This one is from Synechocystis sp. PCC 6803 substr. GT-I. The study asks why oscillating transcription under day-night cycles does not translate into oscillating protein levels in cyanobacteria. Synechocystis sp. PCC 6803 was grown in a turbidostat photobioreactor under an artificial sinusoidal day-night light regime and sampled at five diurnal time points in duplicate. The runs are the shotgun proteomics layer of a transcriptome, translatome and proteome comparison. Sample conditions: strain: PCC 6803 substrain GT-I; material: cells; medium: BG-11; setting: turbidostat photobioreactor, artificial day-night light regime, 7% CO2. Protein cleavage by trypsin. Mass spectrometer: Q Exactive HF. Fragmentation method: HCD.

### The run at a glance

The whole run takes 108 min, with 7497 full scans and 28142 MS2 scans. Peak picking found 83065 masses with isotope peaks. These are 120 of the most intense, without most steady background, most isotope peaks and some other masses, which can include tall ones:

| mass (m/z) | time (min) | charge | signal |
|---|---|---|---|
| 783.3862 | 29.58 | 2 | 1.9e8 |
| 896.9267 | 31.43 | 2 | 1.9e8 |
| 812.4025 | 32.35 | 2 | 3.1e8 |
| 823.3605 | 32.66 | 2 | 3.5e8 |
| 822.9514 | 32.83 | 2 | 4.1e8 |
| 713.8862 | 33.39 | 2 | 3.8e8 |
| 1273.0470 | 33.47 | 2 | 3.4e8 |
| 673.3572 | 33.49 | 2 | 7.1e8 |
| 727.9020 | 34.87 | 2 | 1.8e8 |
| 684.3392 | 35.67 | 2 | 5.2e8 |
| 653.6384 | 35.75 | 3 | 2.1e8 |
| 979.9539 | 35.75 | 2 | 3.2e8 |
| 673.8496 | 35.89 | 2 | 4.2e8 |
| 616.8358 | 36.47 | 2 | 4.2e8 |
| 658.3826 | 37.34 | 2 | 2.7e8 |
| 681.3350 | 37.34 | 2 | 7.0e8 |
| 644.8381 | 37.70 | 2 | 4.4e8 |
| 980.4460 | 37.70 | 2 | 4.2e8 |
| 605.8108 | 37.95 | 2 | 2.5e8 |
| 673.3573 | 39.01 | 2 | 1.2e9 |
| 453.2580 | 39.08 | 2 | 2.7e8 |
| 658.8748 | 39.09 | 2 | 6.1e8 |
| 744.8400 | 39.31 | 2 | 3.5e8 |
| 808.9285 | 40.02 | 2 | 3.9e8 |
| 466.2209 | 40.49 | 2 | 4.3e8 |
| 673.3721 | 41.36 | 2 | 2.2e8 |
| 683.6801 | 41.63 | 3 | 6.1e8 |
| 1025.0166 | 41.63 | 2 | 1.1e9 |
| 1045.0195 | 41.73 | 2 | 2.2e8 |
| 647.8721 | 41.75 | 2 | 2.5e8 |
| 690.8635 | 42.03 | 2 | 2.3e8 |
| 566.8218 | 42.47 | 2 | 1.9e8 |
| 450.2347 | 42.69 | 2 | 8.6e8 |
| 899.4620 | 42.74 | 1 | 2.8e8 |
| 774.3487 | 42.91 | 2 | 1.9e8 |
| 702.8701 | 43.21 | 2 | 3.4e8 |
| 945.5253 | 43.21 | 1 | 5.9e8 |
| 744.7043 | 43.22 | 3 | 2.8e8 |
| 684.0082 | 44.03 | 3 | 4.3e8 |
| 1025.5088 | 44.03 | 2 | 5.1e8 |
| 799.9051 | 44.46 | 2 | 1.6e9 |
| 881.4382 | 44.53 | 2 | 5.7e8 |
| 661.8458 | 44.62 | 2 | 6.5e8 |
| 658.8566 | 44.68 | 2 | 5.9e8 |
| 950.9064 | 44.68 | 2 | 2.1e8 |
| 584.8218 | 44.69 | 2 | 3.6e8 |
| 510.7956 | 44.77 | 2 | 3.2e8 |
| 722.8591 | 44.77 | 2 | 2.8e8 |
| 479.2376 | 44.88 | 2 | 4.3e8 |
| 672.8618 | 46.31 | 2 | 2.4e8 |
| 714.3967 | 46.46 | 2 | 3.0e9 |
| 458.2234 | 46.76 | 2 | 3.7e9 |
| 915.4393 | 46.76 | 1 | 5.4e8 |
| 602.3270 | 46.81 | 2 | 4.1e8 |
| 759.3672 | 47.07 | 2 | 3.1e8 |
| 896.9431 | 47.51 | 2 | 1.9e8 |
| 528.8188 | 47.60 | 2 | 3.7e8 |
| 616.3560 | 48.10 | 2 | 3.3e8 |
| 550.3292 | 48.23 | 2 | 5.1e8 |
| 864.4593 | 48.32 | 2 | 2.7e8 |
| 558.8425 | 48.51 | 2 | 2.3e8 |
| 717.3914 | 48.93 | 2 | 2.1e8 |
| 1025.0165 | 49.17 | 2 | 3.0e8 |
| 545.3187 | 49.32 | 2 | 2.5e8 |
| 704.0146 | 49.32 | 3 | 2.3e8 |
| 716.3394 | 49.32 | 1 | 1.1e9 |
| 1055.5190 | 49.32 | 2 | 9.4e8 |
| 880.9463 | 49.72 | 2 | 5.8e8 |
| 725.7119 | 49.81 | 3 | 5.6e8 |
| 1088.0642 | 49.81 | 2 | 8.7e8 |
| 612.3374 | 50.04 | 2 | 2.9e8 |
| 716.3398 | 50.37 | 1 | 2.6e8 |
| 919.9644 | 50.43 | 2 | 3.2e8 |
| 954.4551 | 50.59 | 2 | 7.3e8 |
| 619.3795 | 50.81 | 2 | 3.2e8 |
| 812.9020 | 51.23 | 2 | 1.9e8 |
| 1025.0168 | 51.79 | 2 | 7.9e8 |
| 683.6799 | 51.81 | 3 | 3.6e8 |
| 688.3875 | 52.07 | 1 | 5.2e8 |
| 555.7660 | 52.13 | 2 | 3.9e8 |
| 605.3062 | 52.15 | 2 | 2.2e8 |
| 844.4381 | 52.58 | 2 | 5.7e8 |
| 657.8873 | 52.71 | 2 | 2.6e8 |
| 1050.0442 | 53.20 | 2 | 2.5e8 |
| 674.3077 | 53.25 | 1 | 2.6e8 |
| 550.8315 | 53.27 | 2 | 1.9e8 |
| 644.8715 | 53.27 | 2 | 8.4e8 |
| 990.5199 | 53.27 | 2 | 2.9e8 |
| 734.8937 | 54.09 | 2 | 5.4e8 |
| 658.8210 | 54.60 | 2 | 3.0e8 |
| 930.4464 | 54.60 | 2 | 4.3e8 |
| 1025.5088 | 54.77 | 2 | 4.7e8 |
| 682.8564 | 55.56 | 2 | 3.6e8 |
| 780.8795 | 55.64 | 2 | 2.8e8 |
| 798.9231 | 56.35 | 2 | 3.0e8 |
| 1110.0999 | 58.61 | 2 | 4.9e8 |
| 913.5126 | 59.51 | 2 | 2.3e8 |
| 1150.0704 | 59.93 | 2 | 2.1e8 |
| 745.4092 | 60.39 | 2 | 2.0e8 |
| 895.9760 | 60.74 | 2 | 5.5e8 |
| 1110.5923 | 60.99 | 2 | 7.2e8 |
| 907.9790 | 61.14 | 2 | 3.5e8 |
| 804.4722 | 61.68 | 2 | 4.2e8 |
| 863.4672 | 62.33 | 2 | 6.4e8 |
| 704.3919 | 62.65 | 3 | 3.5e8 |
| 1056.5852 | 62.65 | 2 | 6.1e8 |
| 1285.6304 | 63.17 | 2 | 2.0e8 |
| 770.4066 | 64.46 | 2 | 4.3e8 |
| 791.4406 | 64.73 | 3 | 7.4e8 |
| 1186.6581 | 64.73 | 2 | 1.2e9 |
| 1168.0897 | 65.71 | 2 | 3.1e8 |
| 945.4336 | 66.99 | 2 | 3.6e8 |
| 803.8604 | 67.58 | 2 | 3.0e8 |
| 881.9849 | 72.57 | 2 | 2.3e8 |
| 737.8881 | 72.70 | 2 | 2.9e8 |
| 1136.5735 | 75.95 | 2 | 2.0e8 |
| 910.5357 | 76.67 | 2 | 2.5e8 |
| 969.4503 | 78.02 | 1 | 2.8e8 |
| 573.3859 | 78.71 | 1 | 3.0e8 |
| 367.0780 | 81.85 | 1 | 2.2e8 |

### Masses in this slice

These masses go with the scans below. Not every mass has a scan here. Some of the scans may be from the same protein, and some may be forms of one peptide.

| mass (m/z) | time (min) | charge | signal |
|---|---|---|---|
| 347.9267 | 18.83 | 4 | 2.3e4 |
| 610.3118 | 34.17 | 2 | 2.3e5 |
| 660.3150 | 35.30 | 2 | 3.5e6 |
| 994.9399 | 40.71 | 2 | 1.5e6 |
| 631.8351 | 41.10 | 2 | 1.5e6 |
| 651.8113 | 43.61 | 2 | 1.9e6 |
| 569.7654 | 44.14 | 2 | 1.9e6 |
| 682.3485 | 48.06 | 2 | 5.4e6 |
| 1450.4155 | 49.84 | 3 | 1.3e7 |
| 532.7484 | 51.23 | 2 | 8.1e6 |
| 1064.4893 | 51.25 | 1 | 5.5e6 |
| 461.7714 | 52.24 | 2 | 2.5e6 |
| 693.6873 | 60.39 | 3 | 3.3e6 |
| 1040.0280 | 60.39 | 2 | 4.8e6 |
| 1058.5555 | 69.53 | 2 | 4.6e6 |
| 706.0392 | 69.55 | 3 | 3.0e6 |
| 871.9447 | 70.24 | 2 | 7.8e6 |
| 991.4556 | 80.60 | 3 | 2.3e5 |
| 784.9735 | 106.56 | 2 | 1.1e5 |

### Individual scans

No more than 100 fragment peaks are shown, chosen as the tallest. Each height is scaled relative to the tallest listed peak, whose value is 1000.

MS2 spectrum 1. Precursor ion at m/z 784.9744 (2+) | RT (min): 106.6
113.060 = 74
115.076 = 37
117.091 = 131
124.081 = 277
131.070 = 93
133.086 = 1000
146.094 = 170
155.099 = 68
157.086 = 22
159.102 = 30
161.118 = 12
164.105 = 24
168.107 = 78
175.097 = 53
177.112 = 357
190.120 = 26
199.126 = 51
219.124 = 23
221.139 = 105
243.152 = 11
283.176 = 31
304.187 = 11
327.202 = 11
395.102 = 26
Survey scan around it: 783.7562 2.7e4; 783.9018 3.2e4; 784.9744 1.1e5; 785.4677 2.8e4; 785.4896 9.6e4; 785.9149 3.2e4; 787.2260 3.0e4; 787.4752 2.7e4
Fragment ions: -
Interpretation: no reliable match

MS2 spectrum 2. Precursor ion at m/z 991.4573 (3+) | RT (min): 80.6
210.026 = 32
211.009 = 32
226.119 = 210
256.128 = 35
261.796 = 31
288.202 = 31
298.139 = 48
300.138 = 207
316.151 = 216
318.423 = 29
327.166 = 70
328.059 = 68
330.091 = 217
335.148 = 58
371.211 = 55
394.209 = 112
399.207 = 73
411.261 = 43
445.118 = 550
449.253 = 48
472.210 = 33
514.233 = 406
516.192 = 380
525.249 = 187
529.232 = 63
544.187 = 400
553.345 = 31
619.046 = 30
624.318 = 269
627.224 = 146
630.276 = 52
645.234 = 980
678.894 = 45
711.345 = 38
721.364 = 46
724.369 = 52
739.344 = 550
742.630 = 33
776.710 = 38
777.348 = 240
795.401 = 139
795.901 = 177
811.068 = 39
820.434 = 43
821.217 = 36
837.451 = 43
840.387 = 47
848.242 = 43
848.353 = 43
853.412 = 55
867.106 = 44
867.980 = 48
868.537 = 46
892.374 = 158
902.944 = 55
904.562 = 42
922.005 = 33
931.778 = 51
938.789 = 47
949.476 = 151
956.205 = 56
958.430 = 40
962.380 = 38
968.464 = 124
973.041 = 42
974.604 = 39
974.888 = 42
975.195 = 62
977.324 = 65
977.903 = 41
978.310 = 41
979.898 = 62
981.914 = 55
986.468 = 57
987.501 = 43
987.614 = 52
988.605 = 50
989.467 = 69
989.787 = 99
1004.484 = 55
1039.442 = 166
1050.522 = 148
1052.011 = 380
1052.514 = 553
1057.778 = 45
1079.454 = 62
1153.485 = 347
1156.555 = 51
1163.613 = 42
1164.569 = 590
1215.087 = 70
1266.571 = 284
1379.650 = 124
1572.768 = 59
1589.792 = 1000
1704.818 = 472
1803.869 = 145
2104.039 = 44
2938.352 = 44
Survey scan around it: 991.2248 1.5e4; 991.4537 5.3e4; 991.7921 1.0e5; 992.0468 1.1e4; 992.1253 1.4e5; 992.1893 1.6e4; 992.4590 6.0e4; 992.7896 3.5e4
Fragment ions:
335.148,y2+ +C[Carbamidomethyl]R
472.210,y3+ +H
529.232,y4+ +G
630.276,y5+ +T
777.348,y6+ +F
892.374,y7+ +D
1039.442,y8+ +F
1153.485,y9+ +N
1266.571,y10+ +L
1379.650,y11+ +L
1589.792,y13+ +PL
795.401,y13++
1704.818,y14+ +D
1052.011,y18++
1164.569,y21++ +PGA
1215.087,y22++ +T
330.091,b2+ +C[Pyro-carbamidomethyl]W
445.118,b3+ +D
544.187,b4+ +V
645.234,b5+ +T
1572.768,y13-NH3+
627.224,b5-H2O+
516.192,a4+
226.119,internal-PGA
256.128,internal-TPG
298.139,internal-DVT-H2O
300.138,internal-PAM
316.151,internal-DVT
327.166,internal-TPGA
394.209,internal-PGAPA
399.207,internal-PAMV
514.233,internal-PAMVD
525.249,internal-PGAPAM
795.901,y13++ isotope
1052.514,y18++ isotope
Interpretation: C[Pyro-carbamidomethyl]WDVTPGAPAMVDPLLLNFDFTGHC[Carbamidomethyl]R (75%)
Source protein: Sll0319 protein (sll0319, P74789), if the peptide is right

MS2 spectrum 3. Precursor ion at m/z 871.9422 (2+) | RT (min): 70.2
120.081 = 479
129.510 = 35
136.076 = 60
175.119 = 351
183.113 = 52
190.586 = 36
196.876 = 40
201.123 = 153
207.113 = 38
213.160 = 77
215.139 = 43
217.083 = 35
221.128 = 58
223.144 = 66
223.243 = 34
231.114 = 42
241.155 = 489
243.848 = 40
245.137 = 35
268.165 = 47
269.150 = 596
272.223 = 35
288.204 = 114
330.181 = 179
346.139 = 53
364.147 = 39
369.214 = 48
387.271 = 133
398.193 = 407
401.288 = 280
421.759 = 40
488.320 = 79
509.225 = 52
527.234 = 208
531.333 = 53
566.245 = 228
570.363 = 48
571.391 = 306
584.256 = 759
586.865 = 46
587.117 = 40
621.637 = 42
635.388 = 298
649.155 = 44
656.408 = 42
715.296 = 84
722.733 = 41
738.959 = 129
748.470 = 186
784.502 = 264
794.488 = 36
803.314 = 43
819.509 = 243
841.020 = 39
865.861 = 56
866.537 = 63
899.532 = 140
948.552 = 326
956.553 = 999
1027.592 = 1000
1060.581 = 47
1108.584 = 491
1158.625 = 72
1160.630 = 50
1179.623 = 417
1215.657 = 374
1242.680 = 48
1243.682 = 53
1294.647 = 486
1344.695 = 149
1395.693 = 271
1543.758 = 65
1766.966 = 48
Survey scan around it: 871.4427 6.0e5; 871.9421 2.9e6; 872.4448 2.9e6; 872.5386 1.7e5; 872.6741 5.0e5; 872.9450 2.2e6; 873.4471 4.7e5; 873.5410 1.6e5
Fragment ions:
175.119,y1+ +R
387.271,y3+ +LV
488.320,y4+ +T
635.388,y5+ +F
748.470,y6+ +I
819.509,y7+ +A
948.552,y8+ +E
1108.584,y9+ +C[Carbamidomethyl]
1179.623,y10+ +A
1294.647,y11+ +D
1395.693,y12+ +T
201.123,b2+ +LS
183.113,b2-H2O+
330.181,b3-H2O+
120.081,Imm-F
Interpretation: LSFTDAC[Carbamidomethyl]EAIFTLVR (99%)
Source protein: Methionine--tRNA ligase (metG, Q55729)

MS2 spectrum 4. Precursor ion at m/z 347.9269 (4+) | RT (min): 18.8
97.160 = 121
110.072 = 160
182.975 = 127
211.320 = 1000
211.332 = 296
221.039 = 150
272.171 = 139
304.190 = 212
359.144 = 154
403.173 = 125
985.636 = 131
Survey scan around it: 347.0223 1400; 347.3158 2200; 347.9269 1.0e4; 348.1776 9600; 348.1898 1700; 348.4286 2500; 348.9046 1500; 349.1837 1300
Fragment ions:
272.171,y2+ +PR
403.173,b7++
110.072,Imm-H
Interpretation: AC[Carbamidomethyl]HEAVHALGAPR (60%)
Source protein: UPF0045 protein sll0230 (sll0230, P72699), if the peptide is right

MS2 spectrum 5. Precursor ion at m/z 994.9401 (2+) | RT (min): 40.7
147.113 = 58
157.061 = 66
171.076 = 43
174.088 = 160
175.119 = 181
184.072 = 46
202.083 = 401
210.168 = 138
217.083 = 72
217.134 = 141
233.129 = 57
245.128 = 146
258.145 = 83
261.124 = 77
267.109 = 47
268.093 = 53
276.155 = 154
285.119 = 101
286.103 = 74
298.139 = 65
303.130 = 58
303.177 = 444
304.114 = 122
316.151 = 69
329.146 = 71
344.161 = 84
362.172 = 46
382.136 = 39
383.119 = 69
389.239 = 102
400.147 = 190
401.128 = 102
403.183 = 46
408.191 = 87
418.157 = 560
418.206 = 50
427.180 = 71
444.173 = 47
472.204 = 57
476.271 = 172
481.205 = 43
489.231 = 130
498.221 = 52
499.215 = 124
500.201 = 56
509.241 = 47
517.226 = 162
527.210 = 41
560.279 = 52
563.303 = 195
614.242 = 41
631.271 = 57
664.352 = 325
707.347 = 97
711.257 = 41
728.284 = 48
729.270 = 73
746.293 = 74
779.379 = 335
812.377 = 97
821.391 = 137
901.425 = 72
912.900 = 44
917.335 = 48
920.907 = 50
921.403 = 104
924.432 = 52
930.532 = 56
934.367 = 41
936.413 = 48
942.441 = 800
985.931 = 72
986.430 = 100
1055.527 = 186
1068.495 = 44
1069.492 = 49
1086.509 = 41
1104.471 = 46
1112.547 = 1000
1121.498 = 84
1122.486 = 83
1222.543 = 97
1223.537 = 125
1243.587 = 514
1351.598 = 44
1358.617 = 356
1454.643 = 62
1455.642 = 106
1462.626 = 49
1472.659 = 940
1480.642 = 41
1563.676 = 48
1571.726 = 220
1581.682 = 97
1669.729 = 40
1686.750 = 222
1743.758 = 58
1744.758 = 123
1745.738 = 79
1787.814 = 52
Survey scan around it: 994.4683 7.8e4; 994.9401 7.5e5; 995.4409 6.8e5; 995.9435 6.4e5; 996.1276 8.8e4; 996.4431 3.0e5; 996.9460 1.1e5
Fragment ions:
147.113,y1+ +K
276.155,y2+ +E
389.239,y3+ +I
476.271,y4+ +S
563.303,y5+ +S
664.352,y6+ +T
779.379,y7+ +D
942.441,y8+ +Y
1055.527,y9+ +I
1112.547,y10+ +G
1243.587,y11+ +M
1358.617,y12+ +D
1472.659,y13+ +N
1571.726,y14+ +V
1686.750,y15+ +D
1787.814,y16+ +T
202.083,b2+ +NS
303.130,b3+ +T
418.157,b4+ +D
517.226,b5+ +V
631.271,b6+ +N
746.293,b7+ +D
258.145,y2-H2O+
924.432,y8-H2O+
1454.643,y13-H2O+
1455.642,y13-NH3+
1669.729,y15-NH3+
184.072,b2-H2O+
285.119,b3-H2O+
286.103,b3-NH3+
400.147,b4-H2O+
401.128,b4-NH3+
499.215,b5-H2O+
500.201,b5-NH3+
614.242,b6-NH3+
728.284,b7-H2O+
729.270,b7-NH3+
917.335,b9-NH3+
174.088,a2+
489.231,a5+
985.931,precursor-H2O++
986.430,precursor-NH3++
217.083,internal-TD
298.139,internal-TDV-H2O
304.114,internal-STD
316.151,internal-TDV
329.146,internal-DVN
403.183,internal-STDV
444.173,internal-DVND
Interpretation: NSTDVNDMGIYDTSSIEK (99%)
Source protein: Slr1258 protein (slr1258, P73798)

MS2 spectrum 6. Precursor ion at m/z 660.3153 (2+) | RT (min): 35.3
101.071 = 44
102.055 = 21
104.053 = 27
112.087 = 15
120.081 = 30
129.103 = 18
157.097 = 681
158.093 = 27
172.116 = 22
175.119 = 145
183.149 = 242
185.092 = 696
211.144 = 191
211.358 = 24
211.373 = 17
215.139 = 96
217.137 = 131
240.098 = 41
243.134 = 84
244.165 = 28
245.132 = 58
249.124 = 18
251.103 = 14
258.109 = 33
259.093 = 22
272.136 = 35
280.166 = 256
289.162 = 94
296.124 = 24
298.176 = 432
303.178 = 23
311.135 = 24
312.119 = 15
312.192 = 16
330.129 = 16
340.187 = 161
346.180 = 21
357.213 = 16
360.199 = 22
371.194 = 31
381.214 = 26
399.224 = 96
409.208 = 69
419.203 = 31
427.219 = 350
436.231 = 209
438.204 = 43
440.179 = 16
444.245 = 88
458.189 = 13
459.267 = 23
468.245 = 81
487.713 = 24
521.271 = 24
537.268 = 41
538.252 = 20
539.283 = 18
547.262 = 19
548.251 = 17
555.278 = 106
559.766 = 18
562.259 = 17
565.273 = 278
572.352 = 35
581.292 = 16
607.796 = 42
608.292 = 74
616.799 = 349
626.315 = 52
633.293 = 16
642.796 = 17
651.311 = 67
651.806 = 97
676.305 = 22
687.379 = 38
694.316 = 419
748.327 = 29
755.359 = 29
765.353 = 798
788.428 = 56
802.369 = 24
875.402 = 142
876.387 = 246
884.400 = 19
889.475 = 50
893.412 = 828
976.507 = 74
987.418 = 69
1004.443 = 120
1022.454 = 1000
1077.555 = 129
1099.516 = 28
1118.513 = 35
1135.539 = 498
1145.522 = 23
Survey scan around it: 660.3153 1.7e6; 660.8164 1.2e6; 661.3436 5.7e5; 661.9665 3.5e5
Fragment ions:
175.119,y1+ +R
289.162,y2+ +N
436.231,y3+ +F
565.273,y4+ +E
694.316,y5+ +E
765.353,y6+ +A
893.412,y7+ +Q
1022.454,y8+ +E
1135.539,y9+ +L
616.799,y10++ +P
185.092,b2+ +SP
298.176,b3+ +L
427.219,b4+ +E
555.278,b5+ +Q
626.315,b6+ +A
755.359,b7+ +E
884.400,b8+ +E
1145.522,b10+ +FN
158.093,y1-NH3+
272.136,y2-NH3+
419.203,y3-NH3+
547.262,y4-H2O+
548.251,y4-NH3+
676.305,y5-H2O+
748.327,y6-NH3+
875.402,y7-H2O+
876.387,y7-NH3+
438.204,y7-H2O++
1004.443,y8-H2O+
1118.513,y9-NH3+
607.796,y10-H2O++
280.166,b3-H2O+
409.208,b4-H2O+
537.268,b5-H2O+
538.252,b5-NH3+
157.097,a2+
399.224,a4+
651.311,precursor-H2O++
651.806,precursor-NH3++
183.149,internal-PL-CO
211.144,internal-PL
215.139,internal-LE-CO
240.098,internal-EQ-H2O
243.134,internal-LE
258.109,internal-EQ
259.093,internal-EE
312.119,internal-AEE-H2O
330.129,internal-AEE
340.187,internal-PLE
371.194,internal-LEQ
458.189,internal-EQAE
468.245,internal-PLEQ
539.283,internal-PLEQA
101.071,Imm-Q
102.055,Imm-E
112.087,Imm-R-NH3
120.081,Imm-F
Interpretation: SPLEQAEEFNR (99%)
Source protein: Methionine--tRNA ligase (metG, Q55729)

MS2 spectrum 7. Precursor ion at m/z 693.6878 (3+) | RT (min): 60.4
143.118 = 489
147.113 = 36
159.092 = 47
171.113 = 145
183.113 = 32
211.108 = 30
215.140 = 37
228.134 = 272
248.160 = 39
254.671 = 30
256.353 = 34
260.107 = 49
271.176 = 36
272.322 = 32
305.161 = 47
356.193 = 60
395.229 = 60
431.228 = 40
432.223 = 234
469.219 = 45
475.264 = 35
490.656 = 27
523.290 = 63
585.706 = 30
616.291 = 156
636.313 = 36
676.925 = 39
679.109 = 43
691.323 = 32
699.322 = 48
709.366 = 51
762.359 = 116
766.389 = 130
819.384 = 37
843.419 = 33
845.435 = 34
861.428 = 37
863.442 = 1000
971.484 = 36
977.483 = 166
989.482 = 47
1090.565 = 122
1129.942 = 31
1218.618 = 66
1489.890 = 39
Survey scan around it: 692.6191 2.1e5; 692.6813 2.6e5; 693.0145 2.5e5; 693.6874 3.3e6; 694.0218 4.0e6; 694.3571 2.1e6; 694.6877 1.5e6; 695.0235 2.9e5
Fragment ions:
147.113,y1+ +K
248.160,y2+ +T
395.229,y3+ +F
523.290,y4+ +Q
709.366,y5+ +W
766.389,y6+ +G
863.442,y7+ +P
432.223,y7++
977.483,y8+ +N
1090.565,y9+ +L
1218.618,y10+ +Q
171.113,b2+ +GI
228.134,b3+ +G
356.193,b5+ +AG
762.359,b8+ +FMQ
861.428,b9+ +V
989.482,b10+ +Q
845.435,y7-H2O+
616.291,b7-H2O+
843.419,b9-H2O+
971.484,b10-H2O+
143.118,a2+
260.107,internal-MQ
469.219,internal-PGWQ
159.092,Imm-W
Interpretation: GIGAGFMQVQLNPGWQFTK (99%)
Source protein: Sll0319 protein (sll0319, P74789)

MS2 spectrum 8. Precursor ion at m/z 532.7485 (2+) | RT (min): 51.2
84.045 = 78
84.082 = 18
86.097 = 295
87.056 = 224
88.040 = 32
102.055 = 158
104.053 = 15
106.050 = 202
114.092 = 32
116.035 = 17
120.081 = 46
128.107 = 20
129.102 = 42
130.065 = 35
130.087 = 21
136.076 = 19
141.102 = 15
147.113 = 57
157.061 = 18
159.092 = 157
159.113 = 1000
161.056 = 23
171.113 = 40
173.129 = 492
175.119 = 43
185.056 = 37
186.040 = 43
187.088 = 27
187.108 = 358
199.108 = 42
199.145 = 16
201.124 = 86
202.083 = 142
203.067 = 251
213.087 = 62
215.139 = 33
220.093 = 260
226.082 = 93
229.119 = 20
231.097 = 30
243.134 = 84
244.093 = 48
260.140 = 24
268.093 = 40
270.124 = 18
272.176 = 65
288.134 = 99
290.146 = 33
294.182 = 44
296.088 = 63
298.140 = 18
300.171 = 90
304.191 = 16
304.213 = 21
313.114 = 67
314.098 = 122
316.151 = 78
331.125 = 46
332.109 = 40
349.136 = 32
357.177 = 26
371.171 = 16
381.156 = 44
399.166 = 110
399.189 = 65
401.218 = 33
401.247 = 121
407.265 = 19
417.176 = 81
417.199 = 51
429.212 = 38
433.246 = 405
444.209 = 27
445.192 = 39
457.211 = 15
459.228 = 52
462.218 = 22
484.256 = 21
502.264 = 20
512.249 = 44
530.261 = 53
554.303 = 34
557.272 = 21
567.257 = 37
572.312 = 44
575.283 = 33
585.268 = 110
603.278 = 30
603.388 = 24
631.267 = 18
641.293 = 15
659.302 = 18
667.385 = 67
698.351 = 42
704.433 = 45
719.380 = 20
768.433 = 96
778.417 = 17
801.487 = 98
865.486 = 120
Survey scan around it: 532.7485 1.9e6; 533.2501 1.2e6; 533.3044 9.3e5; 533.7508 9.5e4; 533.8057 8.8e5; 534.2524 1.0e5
Fragment ions:
106.050,y1+ +S
220.093,y2+ +N
349.136,y3+ +E
462.218,y4+ +L
187.108,b2+ +SV
316.151,b3+ +E
417.199,b4+ +T
603.278,b5+ +W
88.040,y1-H2O+
202.083,y2-H2O+
203.067,y2-NH3+
331.125,y3-H2O+
332.109,y3-NH3+
444.209,y4-H2O+
445.192,y4-NH3+
631.267,y5-NH3+
298.140,b3-H2O+
399.189,b4-H2O+
585.268,b5-H2O+
698.351,b6-H2O+
159.113,a2+
575.283,a5+
213.087,internal-ET-H2O
215.139,internal-LE-CO
226.082,internal-EN-H2O
229.119,internal-VE
231.097,internal-ET
243.134,internal-LE
244.093,internal-EN
260.140,internal-TW-CO
270.124,internal-TW-H2O
272.176,internal-WL-CO
288.134,internal-TW
300.171,internal-WL
357.177,internal-LEN
399.166,internal-ETW-H2O
401.218,internal-TWL
417.176,internal-ETW
429.212,internal-WLE
530.261,internal-ETWL
84.045,Imm-E-H2O
86.097,Imm-L/I
87.056,Imm-N
102.055,Imm-E
159.092,Imm-W
Interpretation: SVETWLENS (99%)
Source protein: UPF0045 protein sll0230 (sll0230, P72699)
Looks chimeric with: SIPTLM[Oxidation]IFK/2 at m/z 533.30, with y1+ 147.113, b2+ 201.124, y2+ 294.182, y3+ 407.265, y4+ 554.303, y5+ 667.385, y6+ 768.433, y7+ 865.486

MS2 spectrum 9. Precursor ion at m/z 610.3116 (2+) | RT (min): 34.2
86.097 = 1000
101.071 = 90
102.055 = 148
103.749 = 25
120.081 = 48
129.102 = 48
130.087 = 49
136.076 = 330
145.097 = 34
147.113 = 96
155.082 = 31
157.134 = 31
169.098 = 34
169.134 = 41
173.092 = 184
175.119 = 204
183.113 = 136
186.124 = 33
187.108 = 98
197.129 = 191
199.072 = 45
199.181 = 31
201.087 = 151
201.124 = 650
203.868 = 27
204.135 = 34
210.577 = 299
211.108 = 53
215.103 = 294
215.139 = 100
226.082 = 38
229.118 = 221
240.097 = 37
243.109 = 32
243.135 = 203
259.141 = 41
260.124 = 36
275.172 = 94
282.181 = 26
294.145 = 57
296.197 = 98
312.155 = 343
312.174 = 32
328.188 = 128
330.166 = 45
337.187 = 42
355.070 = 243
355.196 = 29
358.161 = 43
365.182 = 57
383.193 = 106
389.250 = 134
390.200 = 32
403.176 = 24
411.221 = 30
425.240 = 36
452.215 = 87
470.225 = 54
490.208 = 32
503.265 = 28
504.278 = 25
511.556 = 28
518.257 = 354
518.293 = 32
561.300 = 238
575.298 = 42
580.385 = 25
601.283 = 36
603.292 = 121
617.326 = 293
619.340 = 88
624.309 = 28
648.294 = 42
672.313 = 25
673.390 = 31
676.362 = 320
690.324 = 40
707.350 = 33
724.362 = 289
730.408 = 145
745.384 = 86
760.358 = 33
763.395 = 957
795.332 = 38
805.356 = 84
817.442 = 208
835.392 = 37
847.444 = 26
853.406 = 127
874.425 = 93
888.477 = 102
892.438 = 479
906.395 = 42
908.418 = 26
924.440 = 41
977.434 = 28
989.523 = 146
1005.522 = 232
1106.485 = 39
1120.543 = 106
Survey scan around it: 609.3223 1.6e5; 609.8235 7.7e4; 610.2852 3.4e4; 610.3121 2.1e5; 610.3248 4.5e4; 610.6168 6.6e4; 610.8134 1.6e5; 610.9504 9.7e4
Fragment ions:
175.119,y1+ +R
389.250,y3+ +TL
518.293,y4+ +E
619.340,y5+ +T
676.362,y6+ +G
763.395,y7+ +S
892.438,y8+ +E
1005.522,y9+ +L
503.265,y9++
1120.543,y10+ +D
215.103,b2+ +VD
328.188,b3+ +L
601.283,b6+ +ESG
745.384,y7-H2O+
874.425,y8-H2O+
187.108,a2+
312.155,internal-LES-H2O
330.166,internal-LES
358.161,internal-DLE
86.097,Imm-L/I
102.055,Imm-E
Interpretation: VDLESGTETLR (99%)
Source protein: Apocarotenoid-15,15'-oxygenase (sll1541, P74334)

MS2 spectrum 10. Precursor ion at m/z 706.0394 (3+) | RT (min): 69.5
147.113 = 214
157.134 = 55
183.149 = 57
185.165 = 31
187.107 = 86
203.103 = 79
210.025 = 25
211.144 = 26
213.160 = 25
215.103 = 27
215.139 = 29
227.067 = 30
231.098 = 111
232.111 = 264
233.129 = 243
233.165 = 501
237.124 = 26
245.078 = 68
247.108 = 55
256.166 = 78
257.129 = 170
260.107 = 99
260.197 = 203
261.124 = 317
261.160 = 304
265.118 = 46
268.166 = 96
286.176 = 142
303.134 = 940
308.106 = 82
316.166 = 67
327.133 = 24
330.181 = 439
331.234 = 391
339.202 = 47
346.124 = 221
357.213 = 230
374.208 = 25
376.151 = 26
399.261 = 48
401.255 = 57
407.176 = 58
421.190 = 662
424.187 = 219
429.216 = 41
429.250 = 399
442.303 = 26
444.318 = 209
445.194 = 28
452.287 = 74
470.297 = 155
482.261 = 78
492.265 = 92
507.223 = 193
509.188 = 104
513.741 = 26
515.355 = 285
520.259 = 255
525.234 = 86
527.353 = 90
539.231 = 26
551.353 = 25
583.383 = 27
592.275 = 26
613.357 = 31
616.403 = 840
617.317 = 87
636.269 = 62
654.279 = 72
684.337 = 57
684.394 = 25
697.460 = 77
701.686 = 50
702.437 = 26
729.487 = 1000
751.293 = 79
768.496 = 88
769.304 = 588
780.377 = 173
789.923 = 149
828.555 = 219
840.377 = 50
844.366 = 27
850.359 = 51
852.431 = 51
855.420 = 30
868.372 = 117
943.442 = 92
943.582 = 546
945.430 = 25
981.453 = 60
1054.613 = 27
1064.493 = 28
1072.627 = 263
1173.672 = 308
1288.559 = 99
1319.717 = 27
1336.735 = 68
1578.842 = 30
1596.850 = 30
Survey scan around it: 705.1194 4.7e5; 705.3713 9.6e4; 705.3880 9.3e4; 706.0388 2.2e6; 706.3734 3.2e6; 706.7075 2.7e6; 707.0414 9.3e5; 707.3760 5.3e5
Fragment ions:
147.113,y1+ +K
260.197,y2+ +I
331.234,y3+ +A
444.318,y4+ +I
515.355,y5+ +A
616.403,y6+ +T
729.487,y7+ +L
828.555,y8+ +V
943.582,y9+ +D
1072.627,y10+ +E
1173.672,y11+ +T
1336.735,y12+ +Y
1596.850,y14+ +PY
261.160,b2+ +IF
421.190,b3+ +C[Carbamidomethyl]
520.259,b4+ +V
617.317,b5+ +P
780.377,b6+ +Y
943.442,b7+ +Y
1288.559,b10+ +TED
1054.613,y10-H2O+
1319.717,y12-NH3+
1578.842,y14-H2O+
789.923,y14-H2O++
233.165,a2+
492.265,a4+
185.165,internal-VL-CO
203.103,internal-TE-CO
213.160,internal-VL
215.139,internal-LT
227.067,internal-ED-H2O
231.098,internal-TE
232.111,internal-C[Carbamidomethyl]V-CO
233.129,internal-PY-CO
237.124,internal-YT-CO
245.078,internal-ED
247.108,internal-YT-H2O
256.166,internal-AIA
260.107,internal-C[Carbamidomethyl]V
261.124,internal-PY
265.118,internal-YT
268.166,internal-LTA-H2O
286.176,internal-LTA
308.106,internal-FC[Carbamidomethyl]
327.133,internal-YY
346.124,internal-TED
357.213,internal-TAIA
399.261,internal-LTAI
407.176,internal-FC[Carbamidomethyl]V
424.187,internal-PYY
445.194,internal-TEDV
509.188,internal-YTED
525.234,internal-PYYT
654.279,internal-PYYTE
769.304,internal-PYYTED
Interpretation: IFC[Carbamidomethyl]VPYYTEDVLTAIAIK (99%)
Source protein: Slr0907 protein (slr0907, Q55374)
Looks chimeric with: VDAQIAAGEPIGLLAGIPIGIK/3 at m/z 706.08, with b2+ 215.103, y5+ 527.353, y7+ 697.460, y8+ 768.496, b9+ 855.420

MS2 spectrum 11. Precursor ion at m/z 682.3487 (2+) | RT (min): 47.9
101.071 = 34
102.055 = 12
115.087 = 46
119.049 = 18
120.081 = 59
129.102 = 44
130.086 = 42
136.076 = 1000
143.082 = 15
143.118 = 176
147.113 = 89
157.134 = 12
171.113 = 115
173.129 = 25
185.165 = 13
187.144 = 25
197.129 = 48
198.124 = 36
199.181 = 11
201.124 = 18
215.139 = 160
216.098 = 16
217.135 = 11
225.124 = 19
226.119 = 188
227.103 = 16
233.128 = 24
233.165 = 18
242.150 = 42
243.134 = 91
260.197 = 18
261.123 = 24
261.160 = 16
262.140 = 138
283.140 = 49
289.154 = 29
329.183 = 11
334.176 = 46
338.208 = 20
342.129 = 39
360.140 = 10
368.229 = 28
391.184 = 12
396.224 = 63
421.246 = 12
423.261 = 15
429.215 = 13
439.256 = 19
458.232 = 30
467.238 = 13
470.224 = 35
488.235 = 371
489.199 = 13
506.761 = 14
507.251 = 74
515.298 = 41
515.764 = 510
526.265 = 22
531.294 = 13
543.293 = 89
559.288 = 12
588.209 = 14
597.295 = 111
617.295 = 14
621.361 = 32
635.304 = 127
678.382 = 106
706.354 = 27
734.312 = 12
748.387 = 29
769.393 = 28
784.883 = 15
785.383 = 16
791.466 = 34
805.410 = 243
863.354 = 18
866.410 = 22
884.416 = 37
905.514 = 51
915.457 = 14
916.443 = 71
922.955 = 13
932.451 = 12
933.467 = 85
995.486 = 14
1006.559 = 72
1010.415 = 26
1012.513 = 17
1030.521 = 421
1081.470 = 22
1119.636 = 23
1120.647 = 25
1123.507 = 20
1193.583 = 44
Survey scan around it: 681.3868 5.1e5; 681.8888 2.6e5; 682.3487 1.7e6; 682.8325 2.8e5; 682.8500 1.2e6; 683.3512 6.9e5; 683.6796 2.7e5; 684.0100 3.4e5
Fragment ions:
147.113,y1+ +K
262.140,y2+ +D
391.184,y3+ +E
488.235,y4+ +P
635.304,y5+ +F
748.387,y6+ +L
805.410,y7+ +G
933.467,y8+ +Q
467.238,y8++
1030.521,y9+ +P
515.764,y9++
1193.583,y10+ +Y
597.295,y10++
171.113,b2+ +GI
334.176,b3+ +Y
559.288,b5+ +PQ
129.102,y1-H2O+
130.086,y1-NH3+
470.224,y4-H2O+
617.295,y5-H2O+
915.457,y8-H2O+
916.443,y8-NH3+
458.232,y8-H2O++
1012.513,y9-H2O+
506.761,y9-H2O++
507.251,y9-NH3++
143.118,a2+
531.294,a5+
198.124,internal-PQ-CO
226.119,internal-PQ
227.103,internal-PE
233.128,internal-YP-CO
233.165,internal-LF-CO
261.123,internal-YP
261.160,internal-LF
283.140,internal-PQG
342.129,internal-PED
396.224,internal-PQGL
489.199,internal-FPED
543.293,internal-PQGLF
101.071,Imm-Q
102.055,Imm-E
120.081,Imm-F
136.076,Imm-Y
Interpretation: GIYPQGLFPEDK (99%)
Source protein: Slr0907 protein (slr0907, Q55374)

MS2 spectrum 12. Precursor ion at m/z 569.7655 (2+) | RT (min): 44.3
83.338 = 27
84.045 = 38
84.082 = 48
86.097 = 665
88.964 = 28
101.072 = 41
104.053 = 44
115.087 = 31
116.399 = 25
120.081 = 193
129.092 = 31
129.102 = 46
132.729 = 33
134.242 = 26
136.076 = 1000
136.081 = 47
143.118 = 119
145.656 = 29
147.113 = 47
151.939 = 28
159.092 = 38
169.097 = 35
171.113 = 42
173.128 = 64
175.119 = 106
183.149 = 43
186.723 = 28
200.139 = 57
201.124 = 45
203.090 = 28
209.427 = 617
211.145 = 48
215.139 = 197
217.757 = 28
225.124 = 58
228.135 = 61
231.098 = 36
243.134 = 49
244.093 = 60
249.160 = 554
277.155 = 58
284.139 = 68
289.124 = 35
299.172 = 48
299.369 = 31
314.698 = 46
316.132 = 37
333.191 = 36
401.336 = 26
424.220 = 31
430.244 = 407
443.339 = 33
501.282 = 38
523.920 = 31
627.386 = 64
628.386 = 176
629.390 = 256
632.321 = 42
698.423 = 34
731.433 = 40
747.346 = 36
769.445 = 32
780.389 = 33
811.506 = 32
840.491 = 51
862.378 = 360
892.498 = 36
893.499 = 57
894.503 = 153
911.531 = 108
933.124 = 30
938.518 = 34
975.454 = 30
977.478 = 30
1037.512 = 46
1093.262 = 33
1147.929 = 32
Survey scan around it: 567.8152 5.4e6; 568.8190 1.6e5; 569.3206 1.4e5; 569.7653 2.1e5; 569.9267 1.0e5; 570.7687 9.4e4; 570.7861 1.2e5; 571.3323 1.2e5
Fragment ions:
147.113,y1+ +K
333.191,y2+ +W
430.244,y3+ +P
501.282,y4+ +A
632.321,y5+ +M
747.346,y6+ +D
862.378,y7+ +D
975.454,y8+ +I
277.155,b2+ +YI
129.102,y1-H2O+
249.160,a2+
169.097,internal-AP
284.139,internal-PW
84.082,Imm-K-NH3
86.097,Imm-L/I
104.053,Imm-M
136.076,Imm-Y
159.092,Imm-W
Interpretation: YIDDMAPWK (99%)
Source protein: Methionine--tRNA ligase (metG, Q55729)

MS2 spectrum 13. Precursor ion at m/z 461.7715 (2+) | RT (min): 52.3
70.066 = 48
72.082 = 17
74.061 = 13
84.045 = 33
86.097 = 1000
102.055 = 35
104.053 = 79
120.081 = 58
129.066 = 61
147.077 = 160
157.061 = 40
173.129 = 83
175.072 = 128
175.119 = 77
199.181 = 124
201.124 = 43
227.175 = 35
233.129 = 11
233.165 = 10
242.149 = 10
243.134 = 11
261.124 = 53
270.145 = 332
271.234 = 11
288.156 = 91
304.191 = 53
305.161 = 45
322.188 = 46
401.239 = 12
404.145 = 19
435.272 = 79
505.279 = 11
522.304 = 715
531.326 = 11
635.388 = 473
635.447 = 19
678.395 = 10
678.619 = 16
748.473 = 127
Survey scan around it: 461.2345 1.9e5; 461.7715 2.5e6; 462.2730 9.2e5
Fragment ions:
175.119,y1+ +R
322.188,y2+ +F
435.272,y3+ +L
522.304,y4+ +S
635.388,y5+ +I
748.473,y6+ +L
175.072,b2+ +SS
288.156,b3+ +L
401.239,b4+ +I
305.161,y2-NH3+
505.279,y4-NH3+
157.061,b2-H2O+
270.145,b3-H2O+
147.077,a2+
173.129,internal-SL-CO
199.181,internal-LI-CO
201.124,internal-SL
227.175,internal-LI
86.097,Imm-L/I
120.081,Imm-F
Interpretation: SSLISLFR (99%)
Source protein: Uncharacterized protein slr1353 (slr1353, P42350)

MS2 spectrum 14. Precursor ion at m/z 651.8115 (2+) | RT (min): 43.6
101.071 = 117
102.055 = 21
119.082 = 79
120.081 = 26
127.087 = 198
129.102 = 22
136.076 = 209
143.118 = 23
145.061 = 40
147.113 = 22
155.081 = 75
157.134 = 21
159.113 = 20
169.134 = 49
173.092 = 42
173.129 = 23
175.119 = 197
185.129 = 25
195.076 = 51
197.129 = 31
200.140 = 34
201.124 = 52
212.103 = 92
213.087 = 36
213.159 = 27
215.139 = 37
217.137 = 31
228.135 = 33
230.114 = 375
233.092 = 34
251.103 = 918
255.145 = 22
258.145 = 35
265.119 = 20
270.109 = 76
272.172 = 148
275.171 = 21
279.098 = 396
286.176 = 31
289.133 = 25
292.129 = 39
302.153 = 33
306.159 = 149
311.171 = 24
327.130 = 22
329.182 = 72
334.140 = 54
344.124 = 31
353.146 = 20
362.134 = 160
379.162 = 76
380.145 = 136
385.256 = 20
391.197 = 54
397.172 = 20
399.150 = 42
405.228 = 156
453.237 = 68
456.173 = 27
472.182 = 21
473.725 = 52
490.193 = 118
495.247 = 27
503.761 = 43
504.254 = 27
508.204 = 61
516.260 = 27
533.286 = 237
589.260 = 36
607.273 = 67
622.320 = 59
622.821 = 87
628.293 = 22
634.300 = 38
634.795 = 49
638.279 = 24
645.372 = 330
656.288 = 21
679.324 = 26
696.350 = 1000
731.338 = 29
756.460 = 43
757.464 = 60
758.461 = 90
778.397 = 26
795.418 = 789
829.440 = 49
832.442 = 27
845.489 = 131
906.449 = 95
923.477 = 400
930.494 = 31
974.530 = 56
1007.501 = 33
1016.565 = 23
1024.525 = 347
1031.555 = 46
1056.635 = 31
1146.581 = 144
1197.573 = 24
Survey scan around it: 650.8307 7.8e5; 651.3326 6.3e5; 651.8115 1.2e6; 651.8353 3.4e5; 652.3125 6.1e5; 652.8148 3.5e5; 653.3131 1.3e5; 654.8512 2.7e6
Fragment ions:
175.119,y1+ +R
306.159,y2+ +M
405.228,y3+ +V
533.286,y4+ +Q
696.350,y5+ +Y
795.418,y6+ +V
923.477,y7+ +Q
1024.525,y8+ +T
279.098,b2+ +DY
380.145,b3+ +T
508.204,b4+ +Q
607.273,b5+ +V
289.133,y2-NH3+
516.260,y4-NH3+
679.324,y5-NH3+
778.397,y6-NH3+
906.449,y7-NH3+
1007.501,y8-NH3+
503.761,y8-H2O++
504.254,y8-NH3++
362.134,b3-H2O+
490.193,b4-H2O+
589.260,b5-H2O+
251.103,a2+
200.140,internal-QV-CO
212.103,internal-TQ-H2O
228.135,internal-QV
230.114,internal-TQ
265.119,internal-YT
292.129,internal-YQ
311.171,internal-TQV-H2O
329.182,internal-TQV
391.197,internal-QVY
101.071,Imm-Q
136.076,Imm-Y
Interpretation: DYTQVYQVMR (99%)
Source protein: Slr0907 protein (slr0907, Q55374)

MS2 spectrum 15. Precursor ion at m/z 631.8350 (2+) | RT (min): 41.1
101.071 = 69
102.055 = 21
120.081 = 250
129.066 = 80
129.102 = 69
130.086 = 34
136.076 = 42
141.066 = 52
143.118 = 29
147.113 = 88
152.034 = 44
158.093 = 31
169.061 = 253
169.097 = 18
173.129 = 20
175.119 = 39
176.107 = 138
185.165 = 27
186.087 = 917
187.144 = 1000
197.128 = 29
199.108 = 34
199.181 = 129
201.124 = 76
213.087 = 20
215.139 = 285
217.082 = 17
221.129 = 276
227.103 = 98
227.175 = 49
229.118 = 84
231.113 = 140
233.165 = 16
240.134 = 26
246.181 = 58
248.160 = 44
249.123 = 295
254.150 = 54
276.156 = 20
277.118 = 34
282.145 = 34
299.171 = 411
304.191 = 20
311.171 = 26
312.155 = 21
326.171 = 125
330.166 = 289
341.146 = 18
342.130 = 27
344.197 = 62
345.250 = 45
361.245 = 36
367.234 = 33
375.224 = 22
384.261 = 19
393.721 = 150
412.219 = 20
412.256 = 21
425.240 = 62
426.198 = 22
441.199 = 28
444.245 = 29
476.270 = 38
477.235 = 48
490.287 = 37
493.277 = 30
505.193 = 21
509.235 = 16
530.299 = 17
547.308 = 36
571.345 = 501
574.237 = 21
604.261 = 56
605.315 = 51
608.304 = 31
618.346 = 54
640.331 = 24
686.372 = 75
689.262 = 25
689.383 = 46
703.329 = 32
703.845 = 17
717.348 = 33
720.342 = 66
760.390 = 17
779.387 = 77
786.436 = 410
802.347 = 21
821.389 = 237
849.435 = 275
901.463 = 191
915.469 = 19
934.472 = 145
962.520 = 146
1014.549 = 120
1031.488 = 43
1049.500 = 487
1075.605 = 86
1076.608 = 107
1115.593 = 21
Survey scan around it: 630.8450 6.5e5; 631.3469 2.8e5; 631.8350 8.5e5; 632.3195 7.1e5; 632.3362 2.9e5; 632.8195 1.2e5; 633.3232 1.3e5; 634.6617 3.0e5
Fragment ions:
147.113,y1+ +K
276.156,y2+ +E
375.224,y3+ +V
476.270,y4+ +T
547.308,y5+ +A
618.346,y6+ +A
689.383,y7+ +A
786.436,y8+ +P
393.721,y8++
901.463,y9+ +D
1014.549,y10+ +I
1115.593,y11+ +T
249.123,b2+ +FT
477.235,b4+ +ID
129.102,y1-H2O+
130.086,y1-NH3+
231.113,b2-H2O+
344.197,b3-H2O+
221.129,a2+
240.134,internal-PAA
311.171,internal-PAAA
326.171,internal-IDP
412.219,internal-PAAAT
102.055,Imm-E
120.081,Imm-F
Interpretation: FTIDPAAATVEK (99%)
Source protein: Apocarotenoid-15,15'-oxygenase (sll1541, P74334)
Looks chimeric with: TLDLTDDELTK/2 at m/z 632.32, with b2+ 215.139, y2+ 248.160, b3+ 330.166, y3+ 361.245, y4+ 490.287, y5+ 605.315, y6+ 720.342, y7+ 821.389, y8+ 934.472, y9+ 1049.500

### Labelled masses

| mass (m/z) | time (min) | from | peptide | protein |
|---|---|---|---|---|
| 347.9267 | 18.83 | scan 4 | AC[Carbamidomethyl]HEAVHALGAPR (uncertain) | sll0230, if the peptide is right |
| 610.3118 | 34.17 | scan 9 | VDLESGTETLR | sll1541 |
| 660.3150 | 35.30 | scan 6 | SPLEQAEEFNR | metG |
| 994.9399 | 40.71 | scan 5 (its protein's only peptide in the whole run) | NSTDVNDMGIYDTSSIEK | Slr1258 protein (P73798) (rests on one peptide) |
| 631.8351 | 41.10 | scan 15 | FTIDPAAATVEK | sll1541 |
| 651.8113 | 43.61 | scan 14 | DYTQVYQVMR | Slr0907 protein (Q55374) |
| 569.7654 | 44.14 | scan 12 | YIDDMAPWK | metG |
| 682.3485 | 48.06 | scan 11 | GIYPQGLFPEDK | Slr0907 protein (Q55374) |
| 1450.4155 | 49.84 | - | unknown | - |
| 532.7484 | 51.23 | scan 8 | SVETWLENS | sll0230 |
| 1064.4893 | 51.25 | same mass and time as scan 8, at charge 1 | SVETWLENS | sll0230 |
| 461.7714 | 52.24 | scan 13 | SSLISLFR | slr1353 |
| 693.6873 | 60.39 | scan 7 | GIGAGFMQVQLNPGWQFTK | Sll0319 protein (P74789) |
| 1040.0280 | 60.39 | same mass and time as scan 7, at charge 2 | GIGAGFMQVQLNPGWQFTK | Sll0319 protein (P74789) |
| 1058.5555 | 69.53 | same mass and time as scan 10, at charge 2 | IFC[Carbamidomethyl]VPYYTEDVLTAIAIK | Slr0907 protein (Q55374) |
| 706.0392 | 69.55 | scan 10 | IFC[Carbamidomethyl]VPYYTEDVLTAIAIK | Slr0907 protein (Q55374) |
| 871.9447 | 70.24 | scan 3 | LSFTDAC[Carbamidomethyl]EAIFTLVR | metG |
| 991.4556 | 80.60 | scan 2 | C[Pyro-carbamidomethyl]WDVTPGAPAMVDPLLLNFDFTGHC[Carbamidomethyl]R (uncertain) | Sll0319 protein (P74789), if the peptide is right |
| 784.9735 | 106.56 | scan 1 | unknown | - |

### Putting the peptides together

- Scans 3, 6 and 12: 3 peptides of Methionine--tRNA ligase (metG, Q55729). These scans cover residues 412-426, 431-439 and 493-503 of its 532 residues.
- Scans 9 and 15: 2 peptides of Apocarotenoid-15,15'-oxygenase (sll1541, P74334). These scans cover residues 350-361 and 406-416 of its 490 residues.
- Scans 10, 11 and 14: 3 peptides of Slr0907 protein (slr0907, Q55374). These scans cover residues 479-496, 629-640 and 793-802 of its 1014 residues.